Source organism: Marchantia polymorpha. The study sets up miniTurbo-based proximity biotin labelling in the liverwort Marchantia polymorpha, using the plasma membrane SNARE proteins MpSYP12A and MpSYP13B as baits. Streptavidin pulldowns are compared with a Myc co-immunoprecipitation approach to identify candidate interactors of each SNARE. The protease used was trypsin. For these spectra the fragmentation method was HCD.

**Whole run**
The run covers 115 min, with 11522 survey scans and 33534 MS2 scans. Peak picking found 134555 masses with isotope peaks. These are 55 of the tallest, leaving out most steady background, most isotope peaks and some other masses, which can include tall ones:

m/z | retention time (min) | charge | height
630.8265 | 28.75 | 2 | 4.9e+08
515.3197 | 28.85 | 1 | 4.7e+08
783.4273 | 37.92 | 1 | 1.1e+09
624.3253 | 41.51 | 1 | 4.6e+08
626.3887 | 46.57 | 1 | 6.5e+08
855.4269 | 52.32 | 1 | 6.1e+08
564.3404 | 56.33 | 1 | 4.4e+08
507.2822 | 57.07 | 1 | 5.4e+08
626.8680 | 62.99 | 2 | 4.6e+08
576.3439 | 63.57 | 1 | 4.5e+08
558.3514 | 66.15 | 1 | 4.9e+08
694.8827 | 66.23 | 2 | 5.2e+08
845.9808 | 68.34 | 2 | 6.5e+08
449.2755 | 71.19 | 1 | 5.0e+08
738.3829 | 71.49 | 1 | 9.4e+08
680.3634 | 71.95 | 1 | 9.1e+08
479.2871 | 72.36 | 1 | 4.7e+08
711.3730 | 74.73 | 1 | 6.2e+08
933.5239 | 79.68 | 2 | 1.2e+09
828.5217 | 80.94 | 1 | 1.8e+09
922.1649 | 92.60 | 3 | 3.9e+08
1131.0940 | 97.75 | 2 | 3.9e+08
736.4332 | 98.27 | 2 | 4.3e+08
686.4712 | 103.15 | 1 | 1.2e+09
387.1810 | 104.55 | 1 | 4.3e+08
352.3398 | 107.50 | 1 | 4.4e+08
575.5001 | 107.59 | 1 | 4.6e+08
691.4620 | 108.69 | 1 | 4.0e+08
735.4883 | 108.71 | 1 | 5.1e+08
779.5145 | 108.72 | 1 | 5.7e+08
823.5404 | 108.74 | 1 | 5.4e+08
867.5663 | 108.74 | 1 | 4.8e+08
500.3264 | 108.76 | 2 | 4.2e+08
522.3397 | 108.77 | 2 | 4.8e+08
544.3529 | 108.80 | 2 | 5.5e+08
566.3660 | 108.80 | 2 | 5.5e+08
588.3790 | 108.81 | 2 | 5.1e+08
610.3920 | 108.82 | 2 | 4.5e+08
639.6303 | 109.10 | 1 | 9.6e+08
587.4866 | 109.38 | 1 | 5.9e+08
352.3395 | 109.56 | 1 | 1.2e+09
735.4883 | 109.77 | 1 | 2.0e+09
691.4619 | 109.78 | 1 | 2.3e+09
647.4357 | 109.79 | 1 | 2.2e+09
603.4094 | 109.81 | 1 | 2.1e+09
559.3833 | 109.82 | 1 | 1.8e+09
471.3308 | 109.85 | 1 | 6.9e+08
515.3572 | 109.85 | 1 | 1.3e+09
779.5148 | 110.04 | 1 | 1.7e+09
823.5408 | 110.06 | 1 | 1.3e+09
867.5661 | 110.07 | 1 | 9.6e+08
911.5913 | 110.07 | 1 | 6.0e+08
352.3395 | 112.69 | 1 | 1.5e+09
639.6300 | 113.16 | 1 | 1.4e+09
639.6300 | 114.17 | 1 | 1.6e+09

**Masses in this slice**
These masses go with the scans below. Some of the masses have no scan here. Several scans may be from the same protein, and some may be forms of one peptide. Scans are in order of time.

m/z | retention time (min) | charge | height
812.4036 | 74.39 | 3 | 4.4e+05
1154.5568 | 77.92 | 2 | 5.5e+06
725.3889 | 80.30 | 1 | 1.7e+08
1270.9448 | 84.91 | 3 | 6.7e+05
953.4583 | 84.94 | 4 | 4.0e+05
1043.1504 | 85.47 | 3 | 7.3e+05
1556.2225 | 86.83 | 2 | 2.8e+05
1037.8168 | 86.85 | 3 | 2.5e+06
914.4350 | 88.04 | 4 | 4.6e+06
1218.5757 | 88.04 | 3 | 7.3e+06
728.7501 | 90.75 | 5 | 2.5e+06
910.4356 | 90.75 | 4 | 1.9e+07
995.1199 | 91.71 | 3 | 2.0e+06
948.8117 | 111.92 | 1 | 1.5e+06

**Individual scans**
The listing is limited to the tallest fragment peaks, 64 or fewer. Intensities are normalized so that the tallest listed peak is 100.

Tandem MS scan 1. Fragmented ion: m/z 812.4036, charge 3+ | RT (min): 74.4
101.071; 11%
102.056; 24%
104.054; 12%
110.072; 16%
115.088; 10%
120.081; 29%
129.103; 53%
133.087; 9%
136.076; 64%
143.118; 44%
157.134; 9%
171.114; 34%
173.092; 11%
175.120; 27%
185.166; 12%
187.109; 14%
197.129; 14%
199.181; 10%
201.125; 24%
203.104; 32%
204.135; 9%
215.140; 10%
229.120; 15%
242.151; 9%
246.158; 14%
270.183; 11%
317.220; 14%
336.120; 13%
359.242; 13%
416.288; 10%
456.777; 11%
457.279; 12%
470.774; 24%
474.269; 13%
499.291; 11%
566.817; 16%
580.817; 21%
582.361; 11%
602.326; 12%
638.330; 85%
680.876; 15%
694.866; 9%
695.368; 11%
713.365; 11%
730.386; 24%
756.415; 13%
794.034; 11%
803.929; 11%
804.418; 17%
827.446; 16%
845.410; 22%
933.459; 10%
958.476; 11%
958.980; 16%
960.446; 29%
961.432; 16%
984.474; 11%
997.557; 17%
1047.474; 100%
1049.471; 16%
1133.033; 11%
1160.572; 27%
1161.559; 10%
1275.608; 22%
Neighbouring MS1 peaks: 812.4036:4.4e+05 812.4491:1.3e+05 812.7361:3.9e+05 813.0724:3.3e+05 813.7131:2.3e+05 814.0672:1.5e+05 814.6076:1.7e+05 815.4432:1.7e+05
Call: KVDRWAALGYDISDDQQDIAR
Probability correct: 0.99
Annotated peaks: Q immonium = 101.071, Y immonium = 136.076, int. LG-CO = 143.118, int. LG = 171.114, y1 = 175.120, int. IS = 201.125, y4-NH3²⁺ = 229.120, int. ALG = 242.151, y2 = 246.158, int. GYD = 336.120, y3 = 359.242, b8²⁺ = 470.774, y4 = 474.269, b4 = 499.291, b10²⁺ = 580.817, y5 = 602.326, b11²⁺ = 638.330, b12²⁺ = 694.866, b12²⁺ 13C = 695.368, y6-NH3 = 713.365, y6 = 730.386, b6 = 756.415, b7 = 827.446, y7 = 845.410, y8 = 960.446, b9 = 997.557, y9 = 1047.474, y10 = 1160.572

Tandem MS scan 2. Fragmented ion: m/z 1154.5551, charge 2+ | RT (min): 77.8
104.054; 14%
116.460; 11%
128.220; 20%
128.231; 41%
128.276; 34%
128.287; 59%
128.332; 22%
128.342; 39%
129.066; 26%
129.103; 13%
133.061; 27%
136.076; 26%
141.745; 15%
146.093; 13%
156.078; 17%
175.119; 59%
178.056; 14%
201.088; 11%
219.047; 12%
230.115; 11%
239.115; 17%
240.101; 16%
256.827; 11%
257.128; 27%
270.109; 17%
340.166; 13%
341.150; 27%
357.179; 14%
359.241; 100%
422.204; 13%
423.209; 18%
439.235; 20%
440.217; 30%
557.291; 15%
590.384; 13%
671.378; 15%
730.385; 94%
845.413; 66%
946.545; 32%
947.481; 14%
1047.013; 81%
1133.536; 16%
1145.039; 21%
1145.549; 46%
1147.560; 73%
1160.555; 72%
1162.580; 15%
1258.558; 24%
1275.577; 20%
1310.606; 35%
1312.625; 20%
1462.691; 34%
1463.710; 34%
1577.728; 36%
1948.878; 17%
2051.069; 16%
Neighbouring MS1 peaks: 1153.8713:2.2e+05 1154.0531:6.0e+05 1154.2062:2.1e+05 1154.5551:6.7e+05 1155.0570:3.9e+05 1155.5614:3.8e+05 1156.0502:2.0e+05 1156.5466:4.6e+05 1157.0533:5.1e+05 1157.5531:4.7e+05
Call: VDRWAALGYDISDDQQDIAR with an M+1 precursor
Probability correct: 0.90
Annotated peaks: Y immonium = 136.076, y1 = 175.119, int. QDI = 357.179, y3 = 359.241, b4 = 557.291, y6 = 730.385, y7 = 845.413, y18²⁺ = 1047.013, parent-H2O²⁺ = 1145.039, parent-NH3²⁺ = 1145.549, b10 = 1147.560, y10 = 1160.555, y11-NH3 = 1258.558, y11 = 1275.577, b13 = 1462.691, b14 = 1577.728, b17 = 1948.878

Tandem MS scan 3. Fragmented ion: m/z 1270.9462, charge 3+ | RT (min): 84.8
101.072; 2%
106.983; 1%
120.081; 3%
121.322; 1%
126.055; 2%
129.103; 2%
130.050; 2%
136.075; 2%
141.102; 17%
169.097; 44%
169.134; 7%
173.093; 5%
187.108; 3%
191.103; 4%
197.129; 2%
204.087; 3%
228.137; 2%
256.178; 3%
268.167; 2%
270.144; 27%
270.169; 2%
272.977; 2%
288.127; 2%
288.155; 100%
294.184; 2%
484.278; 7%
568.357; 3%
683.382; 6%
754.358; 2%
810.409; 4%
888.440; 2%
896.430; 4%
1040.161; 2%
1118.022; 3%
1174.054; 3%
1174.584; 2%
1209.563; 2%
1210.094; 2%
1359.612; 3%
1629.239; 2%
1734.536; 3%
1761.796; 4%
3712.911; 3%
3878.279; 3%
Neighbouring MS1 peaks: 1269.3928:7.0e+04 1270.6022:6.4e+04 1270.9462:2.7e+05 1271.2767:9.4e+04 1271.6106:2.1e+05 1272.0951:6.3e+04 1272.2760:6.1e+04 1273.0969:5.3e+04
Call: RVQLADKYM[Oxidation]NEAALGDANADAIAQGNFFEDAPVPAT with an M+1 precursor
Probability correct: 0.70
Could also be: RVQLADKYM[Oxidation]NEAALGDAN[Deamidated]ADAIAQGNFFEDAPVPAT (0.15)
Annotated peaks for the first candidate: Q immonium = 101.072, F immonium = 120.081, Y immonium = 136.075, int. AP-CO = 141.102, int. AP = 169.097, int. PV-CO = 169.134, y2-H2O = 173.093, y2 = 191.103, int. PV = 197.129, b2 = 256.178, int. APV = 268.167, y3-H2O = 270.144, y3 = 288.155, int. PVP = 294.184, y5 = 484.278, b5 = 568.357, b6 = 683.382, b14²⁺ = 810.409, b16²⁺ = 896.430, b22²⁺ = 1174.054

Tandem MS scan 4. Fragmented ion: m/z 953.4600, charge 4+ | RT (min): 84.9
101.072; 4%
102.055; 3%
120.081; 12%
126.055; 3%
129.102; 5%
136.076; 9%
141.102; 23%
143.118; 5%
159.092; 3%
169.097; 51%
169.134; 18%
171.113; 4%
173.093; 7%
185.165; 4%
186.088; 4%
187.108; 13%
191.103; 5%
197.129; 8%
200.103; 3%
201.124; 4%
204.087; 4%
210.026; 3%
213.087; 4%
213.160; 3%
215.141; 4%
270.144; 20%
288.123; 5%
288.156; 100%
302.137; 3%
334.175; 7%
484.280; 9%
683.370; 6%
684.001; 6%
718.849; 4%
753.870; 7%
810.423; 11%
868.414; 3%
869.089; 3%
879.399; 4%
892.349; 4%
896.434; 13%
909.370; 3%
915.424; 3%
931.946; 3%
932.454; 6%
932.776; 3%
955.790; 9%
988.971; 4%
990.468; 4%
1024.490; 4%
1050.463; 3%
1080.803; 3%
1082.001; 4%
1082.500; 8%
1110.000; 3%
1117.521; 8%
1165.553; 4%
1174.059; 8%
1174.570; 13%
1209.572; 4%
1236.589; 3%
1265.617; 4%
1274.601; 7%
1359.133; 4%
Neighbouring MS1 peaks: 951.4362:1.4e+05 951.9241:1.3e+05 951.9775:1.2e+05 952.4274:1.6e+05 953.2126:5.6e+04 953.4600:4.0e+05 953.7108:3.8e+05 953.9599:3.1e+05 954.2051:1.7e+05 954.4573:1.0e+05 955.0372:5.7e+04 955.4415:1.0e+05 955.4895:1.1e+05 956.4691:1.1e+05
Call: RVQLADKYM[Oxidation]NEAALGDANADAIAQGNFFEDAPVPAT with an M+1 precursor
Probability correct: 0.90
Annotated peaks: Q immonium = 101.072, y1-H2O = 102.055, F immonium = 120.081, Y immonium = 136.076, int. AP-CO = 141.102, int. LG-CO = 143.118, int. AP = 169.097, int. LG = 171.113, y2-H2O = 173.093, int. AN = 186.088, y2 = 191.103, int. AQ = 200.103, y3-H2O = 270.144, y3 = 288.156, y5 = 484.280, b6 = 683.370, b13²⁺ = 753.870, b14²⁺ = 810.423, b25³⁺ = 868.414, b16²⁺ = 896.434, b17²⁺ = 931.946, b17²⁺ 13C = 932.454, b18²⁺ = 988.971, b19²⁺ = 1024.490, b20²⁺ = 1082.001, b20²⁺ 13C = 1082.500, b21²⁺ = 1117.521, b22-NH3²⁺ = 1165.553, b22²⁺ = 1174.059, b22²⁺ 13C = 1174.570, b23²⁺ = 1209.572, b26²⁺ = 1359.133

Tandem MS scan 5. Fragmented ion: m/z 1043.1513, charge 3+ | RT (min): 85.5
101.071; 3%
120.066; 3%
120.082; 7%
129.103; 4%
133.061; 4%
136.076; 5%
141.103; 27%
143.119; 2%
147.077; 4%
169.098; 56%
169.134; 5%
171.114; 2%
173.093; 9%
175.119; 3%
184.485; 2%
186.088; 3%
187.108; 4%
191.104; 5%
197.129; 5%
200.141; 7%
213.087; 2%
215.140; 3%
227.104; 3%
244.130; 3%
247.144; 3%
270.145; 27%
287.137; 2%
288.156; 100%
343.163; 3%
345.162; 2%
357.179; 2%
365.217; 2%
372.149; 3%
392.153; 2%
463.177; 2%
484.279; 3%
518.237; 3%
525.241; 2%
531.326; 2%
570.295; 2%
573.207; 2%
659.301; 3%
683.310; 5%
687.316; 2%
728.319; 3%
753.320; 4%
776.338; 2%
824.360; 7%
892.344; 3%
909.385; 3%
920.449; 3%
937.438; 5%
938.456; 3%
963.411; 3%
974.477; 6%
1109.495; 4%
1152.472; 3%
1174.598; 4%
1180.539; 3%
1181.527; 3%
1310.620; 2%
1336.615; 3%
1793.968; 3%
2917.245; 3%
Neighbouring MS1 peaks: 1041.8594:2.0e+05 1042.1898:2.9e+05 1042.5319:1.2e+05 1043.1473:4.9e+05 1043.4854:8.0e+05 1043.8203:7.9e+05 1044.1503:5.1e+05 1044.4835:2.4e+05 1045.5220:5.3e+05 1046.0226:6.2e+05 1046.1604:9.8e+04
Call: KYM[Oxidation]NEAALGDANADAIAQGNFFEDAPVPAT
Probability correct: 0.90
Annotated peaks: Q immonium = 101.071, y1 = 120.066, F immonium = 120.082, Y immonium = 136.076, int. AP-CO = 141.103, int. LG-CO = 143.119, int. AP = 169.098, int. PV-CO = 169.134, int. LG = 171.114, y2-H2O = 173.093, int. AN = 186.088, y2 = 191.104, int. PV = 197.129, y3-H2O = 270.145, y3 = 288.156, int. ALGD = 357.179, int. APVP = 365.217, int. DANA = 372.149, y5 = 484.279, b13²⁺ = 683.310, b6 = 753.320, b15²⁺ = 776.338, b7 = 824.360, b8 = 937.438, b10 = 1109.495, b11 = 1180.539

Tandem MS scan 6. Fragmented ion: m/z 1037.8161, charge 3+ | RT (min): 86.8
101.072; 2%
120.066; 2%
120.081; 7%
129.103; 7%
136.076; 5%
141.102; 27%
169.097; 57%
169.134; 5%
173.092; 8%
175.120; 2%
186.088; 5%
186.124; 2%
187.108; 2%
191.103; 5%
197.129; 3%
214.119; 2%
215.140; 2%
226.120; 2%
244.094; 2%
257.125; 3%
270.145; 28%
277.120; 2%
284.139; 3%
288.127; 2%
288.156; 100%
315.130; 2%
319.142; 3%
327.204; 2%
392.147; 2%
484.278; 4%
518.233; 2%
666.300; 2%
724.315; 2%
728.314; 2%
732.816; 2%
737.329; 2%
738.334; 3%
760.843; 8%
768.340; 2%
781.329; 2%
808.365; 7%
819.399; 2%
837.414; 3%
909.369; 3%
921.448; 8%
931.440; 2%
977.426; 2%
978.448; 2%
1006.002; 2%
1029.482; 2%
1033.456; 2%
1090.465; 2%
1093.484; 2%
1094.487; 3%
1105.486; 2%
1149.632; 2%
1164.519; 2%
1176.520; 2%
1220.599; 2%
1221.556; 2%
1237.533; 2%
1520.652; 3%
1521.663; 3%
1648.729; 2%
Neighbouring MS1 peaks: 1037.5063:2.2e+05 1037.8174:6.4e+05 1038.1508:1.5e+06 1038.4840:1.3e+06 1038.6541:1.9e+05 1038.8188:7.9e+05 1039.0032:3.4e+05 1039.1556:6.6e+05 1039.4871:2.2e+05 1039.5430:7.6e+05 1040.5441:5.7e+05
Against scan 5, the neutral mass is about 16.01 Da lighter. Recurring here: that scan's y1, y2, y3 and y5. Shifted by that mass: scan 5's b6 to 737.329, b7 to 808.365, b8 to 921.448, b10 to 1093.484, b11 to 1164.519.
Call: KYMNEAALGDANADAIAQGNFFEDAPVPAT
Probability correct: 0.90
Annotated peaks: Q immonium = 101.072, y1 = 120.066, F immonium = 120.081, Y immonium = 136.076, int. AP-CO = 141.102, int. AP = 169.097, int. PV-CO = 169.134, y2-H2O = 173.092, int. AN = 186.088, y2 = 191.103, int. PV = 197.129, int. NE = 244.094, int. ANA = 257.125, y3-H2O = 270.145, int. FE = 277.120, y3 = 288.156, int. NEA = 315.130, int. GNF = 319.142, int. FED = 392.147, y5 = 484.278, b5 = 666.300, b14-NH3²⁺ = 724.315, b14²⁺ = 732.816, b6 = 737.329, b15²⁺ = 768.340, b7 = 808.365, b8 = 921.448, b10 = 1093.484, b11 = 1164.519, b23²⁺ = 1221.556

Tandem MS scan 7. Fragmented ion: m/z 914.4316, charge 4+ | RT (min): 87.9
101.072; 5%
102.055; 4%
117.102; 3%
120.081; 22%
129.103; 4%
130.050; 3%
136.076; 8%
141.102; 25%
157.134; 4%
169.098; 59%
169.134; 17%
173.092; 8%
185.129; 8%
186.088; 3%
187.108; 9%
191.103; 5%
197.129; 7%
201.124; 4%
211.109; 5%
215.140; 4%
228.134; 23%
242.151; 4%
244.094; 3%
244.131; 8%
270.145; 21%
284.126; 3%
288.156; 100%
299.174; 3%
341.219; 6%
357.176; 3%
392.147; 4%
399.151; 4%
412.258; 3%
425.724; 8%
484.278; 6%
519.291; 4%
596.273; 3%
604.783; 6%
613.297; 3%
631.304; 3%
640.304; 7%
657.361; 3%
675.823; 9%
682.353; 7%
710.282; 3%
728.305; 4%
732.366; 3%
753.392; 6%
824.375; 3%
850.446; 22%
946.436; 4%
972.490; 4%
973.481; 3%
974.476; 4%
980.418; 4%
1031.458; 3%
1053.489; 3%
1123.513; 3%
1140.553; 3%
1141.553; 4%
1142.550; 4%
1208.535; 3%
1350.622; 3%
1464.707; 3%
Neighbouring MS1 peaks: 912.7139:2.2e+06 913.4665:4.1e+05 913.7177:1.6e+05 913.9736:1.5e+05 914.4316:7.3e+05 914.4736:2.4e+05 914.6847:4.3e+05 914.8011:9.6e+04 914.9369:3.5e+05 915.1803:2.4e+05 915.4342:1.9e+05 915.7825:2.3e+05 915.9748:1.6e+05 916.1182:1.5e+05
Call: VQLADKYM[Oxidation]NEAALGDANADAIAQGNFFEDAPVPAT with an M+1 precursor
Probability correct: 0.65
Could also be: VQLADKYM[Oxidation]NEAALGDAN[Deamidated]ADAIAQGNFFEDAPVPAT (0.10); VQLADKYM[Oxidation]NEAALGDANADAIAQGN[Deamidated]FFEDAPVPAT (0.10)
Annotated peaks for the first candidate: Q immonium = 101.072, y1-H2O = 102.055, F immonium = 120.081, Y immonium = 136.076, int. AP-CO = 141.102, int. LA-CO = 157.134, int. AP = 169.098, int. PV-CO = 169.134, y2-H2O = 173.092, int. LA = 185.129, int. AN = 186.088, y2 = 191.103, int. PV = 197.129, b2-NH3 = 211.109, b2 = 228.134, int. QL = 242.151, int. NE = 244.094, int. DK = 244.131, y3-H2O = 270.145, int. DAP = 284.126, y3 = 288.156, b3 = 341.219, int. ALGD = 357.176, int. FED = 392.147, b4 = 412.258, y5 = 484.278, b10-NH3²⁺ = 596.273, b10²⁺ = 604.783, b11-H2O²⁺ = 631.304, b11²⁺ = 640.304, b12²⁺ = 675.823, b13²⁺ = 732.366

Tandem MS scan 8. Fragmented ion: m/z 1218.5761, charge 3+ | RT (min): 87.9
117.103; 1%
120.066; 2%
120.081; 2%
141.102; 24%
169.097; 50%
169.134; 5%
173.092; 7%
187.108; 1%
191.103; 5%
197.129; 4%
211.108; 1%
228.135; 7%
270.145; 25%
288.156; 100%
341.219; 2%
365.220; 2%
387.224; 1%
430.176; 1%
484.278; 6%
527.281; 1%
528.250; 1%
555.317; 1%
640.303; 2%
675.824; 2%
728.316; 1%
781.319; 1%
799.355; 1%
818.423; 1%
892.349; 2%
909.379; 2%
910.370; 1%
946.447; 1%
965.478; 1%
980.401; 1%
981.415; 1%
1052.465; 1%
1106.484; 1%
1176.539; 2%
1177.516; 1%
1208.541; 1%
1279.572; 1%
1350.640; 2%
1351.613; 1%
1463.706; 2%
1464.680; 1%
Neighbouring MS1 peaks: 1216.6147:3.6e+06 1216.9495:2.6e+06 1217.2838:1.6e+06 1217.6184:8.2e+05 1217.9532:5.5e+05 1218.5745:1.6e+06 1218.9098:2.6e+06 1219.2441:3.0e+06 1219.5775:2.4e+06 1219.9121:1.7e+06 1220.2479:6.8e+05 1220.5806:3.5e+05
Against scan 5, this peptide measures about 526.27 Da heavier. The peaks in common include that scan's y1, y2, y3 and y5. Shifted by that mass: that scan's b7 to 1350.640 (b12 here), b8 to 1463.706 (b13 here).
Call: VQLADKYM[Oxidation]NEAALGDANADAIAQGNFFEDAPVPAT
Probability correct: 0.90
Annotated peaks: y1 = 120.066, F immonium = 120.081, int. AP-CO = 141.102, int. AP = 169.097, int. PV-CO = 169.134, y2-H2O = 173.092, y2 = 191.103, int. PV = 197.129, b2-NH3 = 211.108, b2 = 228.135, y3-H2O = 270.145, y3 = 288.156, b3 = 341.219, int. APVP = 365.220, y4 = 387.224, y5 = 484.278, b5 = 527.281, y6 = 555.317, b11²⁺ = 640.303, b12²⁺ = 675.824, y9 = 946.447, b8 = 965.478, b12 = 1350.640, b13 = 1463.706

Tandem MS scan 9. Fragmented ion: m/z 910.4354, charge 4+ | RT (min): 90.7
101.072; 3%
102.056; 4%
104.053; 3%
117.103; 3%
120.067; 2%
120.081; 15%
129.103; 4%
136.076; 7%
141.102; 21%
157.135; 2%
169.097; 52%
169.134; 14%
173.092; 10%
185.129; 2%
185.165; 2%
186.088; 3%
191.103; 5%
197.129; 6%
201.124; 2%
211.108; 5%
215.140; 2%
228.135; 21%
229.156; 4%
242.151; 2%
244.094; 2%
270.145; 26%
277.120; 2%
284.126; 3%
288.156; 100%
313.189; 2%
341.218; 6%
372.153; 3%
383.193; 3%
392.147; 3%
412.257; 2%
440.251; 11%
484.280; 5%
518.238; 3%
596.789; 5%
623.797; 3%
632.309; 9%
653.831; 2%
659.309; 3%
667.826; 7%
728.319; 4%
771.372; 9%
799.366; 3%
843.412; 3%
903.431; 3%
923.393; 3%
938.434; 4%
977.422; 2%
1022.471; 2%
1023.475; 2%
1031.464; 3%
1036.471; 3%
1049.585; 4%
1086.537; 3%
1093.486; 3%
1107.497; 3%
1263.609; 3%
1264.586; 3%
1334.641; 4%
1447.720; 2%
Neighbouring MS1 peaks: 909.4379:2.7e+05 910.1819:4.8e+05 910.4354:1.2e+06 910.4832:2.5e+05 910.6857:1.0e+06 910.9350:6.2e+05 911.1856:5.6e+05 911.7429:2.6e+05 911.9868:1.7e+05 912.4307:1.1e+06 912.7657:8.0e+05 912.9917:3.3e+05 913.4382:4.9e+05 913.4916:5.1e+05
Call: VQLADKYMNEAALGDANADAIAQGNFFEDAPVPAT with an M+1 precursor
Probability correct: 0.85
Annotated peaks: Q immonium = 101.072, y1-H2O = 102.056, M immonium = 104.053, y1 = 120.067, F immonium = 120.081, Y immonium = 136.076, int. AP-CO = 141.102, int. LA-CO = 157.135, int. AP = 169.097, int. PV-CO = 169.134, y2-H2O = 173.092, int. LA = 185.129, int. AN = 186.088, y2 = 191.103, int. PV = 197.129, b2-NH3 = 211.108, b2 = 228.135, int. QL = 242.151, int. NE = 244.094, y3-H2O = 270.145, int. FE = 277.120, int. DAP = 284.126, y3 = 288.156, int. QLA = 313.189, b3 = 341.218, int. DANA = 372.153, int. DAPV = 383.193, int. FED = 392.147, b4 = 412.257, y5 = 484.280, b10²⁺ = 596.789, b11-NH3²⁺ = 623.797, b11²⁺ = 632.309, b12-NH3²⁺ = 659.309, b12²⁺ = 667.826, b18²⁺ = 938.434, b20-H2O²⁺ = 1022.471, b11 = 1263.609, y12 = 1264.586, b12 = 1334.641, b13 = 1447.720

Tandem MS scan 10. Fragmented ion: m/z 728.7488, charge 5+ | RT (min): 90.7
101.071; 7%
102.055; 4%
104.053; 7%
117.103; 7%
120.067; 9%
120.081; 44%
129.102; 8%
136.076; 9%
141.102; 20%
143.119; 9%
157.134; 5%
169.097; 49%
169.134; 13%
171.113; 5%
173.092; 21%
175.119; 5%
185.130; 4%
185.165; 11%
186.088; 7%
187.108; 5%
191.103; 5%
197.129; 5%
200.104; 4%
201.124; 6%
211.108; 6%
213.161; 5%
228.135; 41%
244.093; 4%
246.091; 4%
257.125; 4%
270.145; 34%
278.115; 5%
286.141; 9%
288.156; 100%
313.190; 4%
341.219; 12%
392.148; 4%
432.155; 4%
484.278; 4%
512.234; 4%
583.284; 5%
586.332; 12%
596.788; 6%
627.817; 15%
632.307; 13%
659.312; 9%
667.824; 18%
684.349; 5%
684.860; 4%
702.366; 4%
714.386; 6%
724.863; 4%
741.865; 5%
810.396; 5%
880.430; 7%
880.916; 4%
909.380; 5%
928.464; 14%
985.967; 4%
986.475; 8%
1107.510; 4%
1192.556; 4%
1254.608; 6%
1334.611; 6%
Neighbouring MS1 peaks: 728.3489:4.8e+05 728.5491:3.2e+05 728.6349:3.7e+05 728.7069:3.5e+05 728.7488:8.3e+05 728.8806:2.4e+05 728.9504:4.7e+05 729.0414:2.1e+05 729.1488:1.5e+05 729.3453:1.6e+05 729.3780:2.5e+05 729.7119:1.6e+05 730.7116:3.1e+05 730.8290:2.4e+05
Call: VQLADKYMNEAALGDANADAIAQGNFFEDAPVPAT with an M+2 precursor
Probability correct: 0.70
Could also be: VQLADKYMNEAALGDANADAIAQGN[Deamidated]FFEDAPVPAT with an M+1 precursor (0.10); VQLADKYMNEAALGDAN[Deamidated]ADAIAQGNFFEDAPVPAT with an M+1 precursor (0.05)
Annotated peaks for the first candidate: Q immonium = 101.071, y1-H2O = 102.055, M immonium = 104.053, y1 = 120.067, F immonium = 120.081, Y immonium = 136.076, int. AP-CO = 141.102, int. LG-CO = 143.119, int. LA-CO = 157.134, int. AP = 169.097, int. PV-CO = 169.134, int. LG = 171.113, y2-H2O = 173.092, int. LA = 185.130, int. AN = 186.088, y2 = 191.103, int. PV = 197.129, int. AQ = 200.104, b2-NH3 = 211.108, b2 = 228.135, int. NE = 244.093, int. MN = 246.091, int. ANA = 257.125, y3-H2O = 270.145, int. LGD = 286.141, y3 = 288.156, int. QLA = 313.190, b3 = 341.219, int. FED = 392.148, y5 = 484.278, b10²⁺ = 596.788, b11²⁺ = 632.307, b12-NH3²⁺ = 659.312, b12²⁺ = 667.824, b15²⁺ = 810.396

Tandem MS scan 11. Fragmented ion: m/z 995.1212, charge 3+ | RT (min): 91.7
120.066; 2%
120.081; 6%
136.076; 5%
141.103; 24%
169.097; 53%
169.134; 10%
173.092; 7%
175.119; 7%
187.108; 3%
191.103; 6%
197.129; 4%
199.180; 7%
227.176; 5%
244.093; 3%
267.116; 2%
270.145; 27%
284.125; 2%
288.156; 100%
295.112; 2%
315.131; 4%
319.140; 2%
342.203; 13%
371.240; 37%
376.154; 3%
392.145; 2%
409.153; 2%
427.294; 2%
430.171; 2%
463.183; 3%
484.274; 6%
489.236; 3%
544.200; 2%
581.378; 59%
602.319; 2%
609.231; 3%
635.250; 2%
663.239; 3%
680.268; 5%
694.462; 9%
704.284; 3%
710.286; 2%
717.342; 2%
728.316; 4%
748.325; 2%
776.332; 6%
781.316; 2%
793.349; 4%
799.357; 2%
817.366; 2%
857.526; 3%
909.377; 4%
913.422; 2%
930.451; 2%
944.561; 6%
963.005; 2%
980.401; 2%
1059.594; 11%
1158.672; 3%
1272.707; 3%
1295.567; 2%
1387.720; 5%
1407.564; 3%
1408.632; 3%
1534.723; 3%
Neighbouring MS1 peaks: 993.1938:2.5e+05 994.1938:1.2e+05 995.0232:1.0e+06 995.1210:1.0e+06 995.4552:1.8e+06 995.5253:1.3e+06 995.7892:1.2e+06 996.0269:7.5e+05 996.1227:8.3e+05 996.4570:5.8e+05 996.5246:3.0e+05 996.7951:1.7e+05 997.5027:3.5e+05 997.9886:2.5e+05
Compared with scan 6, this peptide measures about 128.08 Da lighter. The peaks in common include scan 6's y1, y2, y3 and y5. Moved by the same mass: scan 6's b6 to 609.231 (b5 here), b7 to 680.268 (b6 here), b8 to 793.349 (b7 here).
Call: YMNEAALGDANADAIAQGNFFEDAPVPAT
Probability correct: 0.90
Annotated peaks: y1 = 120.066, F immonium = 120.081, Y immonium = 136.076, y2-H2O = 173.092, y2 = 191.103, int. GDA = 244.093, a2 = 267.116, y3-H2O = 270.145, int. DAP = 284.125, y3 = 288.156, b2 = 295.112, int. NEA = 315.131, int. GNF = 319.140, int. FED = 392.145, b3 = 409.153, int. FEDA = 463.183, y5 = 484.274, b5 = 609.231, b6-NH3 = 663.239, b6 = 680.268, b7-NH3 = 776.332, b7 = 793.349, b14 = 1407.564
Likely co-fragmented peptide: ILDLM[Oxidation]DNVDSYIPIPVR/2 at m/z 995.02, with y1 = 175.119, b2 = 227.176, b3 = 342.203, y3 = 371.240, y5 = 581.378, b5 = 602.319, y6 = 694.462, b6 = 717.342, y7 = 857.526, b8 = 930.451, y12 = 1387.720

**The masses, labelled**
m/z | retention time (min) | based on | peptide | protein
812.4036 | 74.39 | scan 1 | KVDRWAALGYDISDDQQDIAR | Ribulose bisphosphate carboxylase/oxygenase activase, chloroplastic (A0A176WIP6)
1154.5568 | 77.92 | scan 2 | VDRWAALGYDISDDQQDIAR with an M+1 precursor | Ribulose bisphosphate carboxylase/oxygenase activase, chloroplastic (A0A176WIP6)
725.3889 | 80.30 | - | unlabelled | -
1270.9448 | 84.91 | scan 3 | RVQLADKYM[Oxidation]NEAALGDANADAIAQGNFFEDAPVPAT with an M+1 precursor (uncertain) | a variant or close relative of Ribulose bisphosphate carboxylase/oxygenase activase, chloroplastic (A0A176WIP6)
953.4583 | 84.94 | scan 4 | RVQLADKYM[Oxidation]NEAALGDANADAIAQGNFFEDAPVPAT with an M+1 precursor | a variant or close relative of Ribulose bisphosphate carboxylase/oxygenase activase, chloroplastic (A0A176WIP6)
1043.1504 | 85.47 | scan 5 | KYM[Oxidation]NEAALGDANADAIAQGNFFEDAPVPAT | a variant or close relative of Ribulose bisphosphate carboxylase/oxygenase activase, chloroplastic (A0A176WIP6)
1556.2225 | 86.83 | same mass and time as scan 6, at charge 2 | KYMNEAALGDANADAIAQGNFFEDAPVPAT | a variant or close relative of Ribulose bisphosphate carboxylase/oxygenase activase, chloroplastic (A0A176WIP6)
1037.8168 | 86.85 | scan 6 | KYMNEAALGDANADAIAQGNFFEDAPVPAT | a variant or close relative of Ribulose bisphosphate carboxylase/oxygenase activase, chloroplastic (A0A176WIP6)
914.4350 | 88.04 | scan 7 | VQLADKYM[Oxidation]NEAALGDANADAIAQGNFFEDAPVPAT with an M+1 precursor (uncertain) | a variant or close relative of Ribulose bisphosphate carboxylase/oxygenase activase, chloroplastic (A0A176WIP6)
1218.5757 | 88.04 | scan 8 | VQLADKYM[Oxidation]NEAALGDANADAIAQGNFFEDAPVPAT | a variant or close relative of Ribulose bisphosphate carboxylase/oxygenase activase, chloroplastic (A0A176WIP6)
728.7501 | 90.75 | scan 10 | VQLADKYMNEAALGDANADAIAQGNFFEDAPVPAT with an M+2 precursor (uncertain) | a variant or close relative of Ribulose bisphosphate carboxylase/oxygenase activase, chloroplastic (A0A176WIP6)
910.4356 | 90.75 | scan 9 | VQLADKYMNEAALGDANADAIAQGNFFEDAPVPAT with an M+1 precursor | a variant or close relative of Ribulose bisphosphate carboxylase/oxygenase activase, chloroplastic (A0A176WIP6)
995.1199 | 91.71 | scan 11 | YMNEAALGDANADAIAQGNFFEDAPVPAT | a variant or close relative of Ribulose bisphosphate carboxylase/oxygenase activase, chloroplastic (A0A176WIP6)
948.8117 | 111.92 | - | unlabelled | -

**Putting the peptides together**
- Scans 1, 2, 3, 4, 5, 6, 7, 8, 9, 10 and 11: 6 peptides of Ribulose bisphosphate carboxylase/oxygenase activase, chloroplastic (AXG93_3242s1460, A0A176WIP6) or of its close relatives.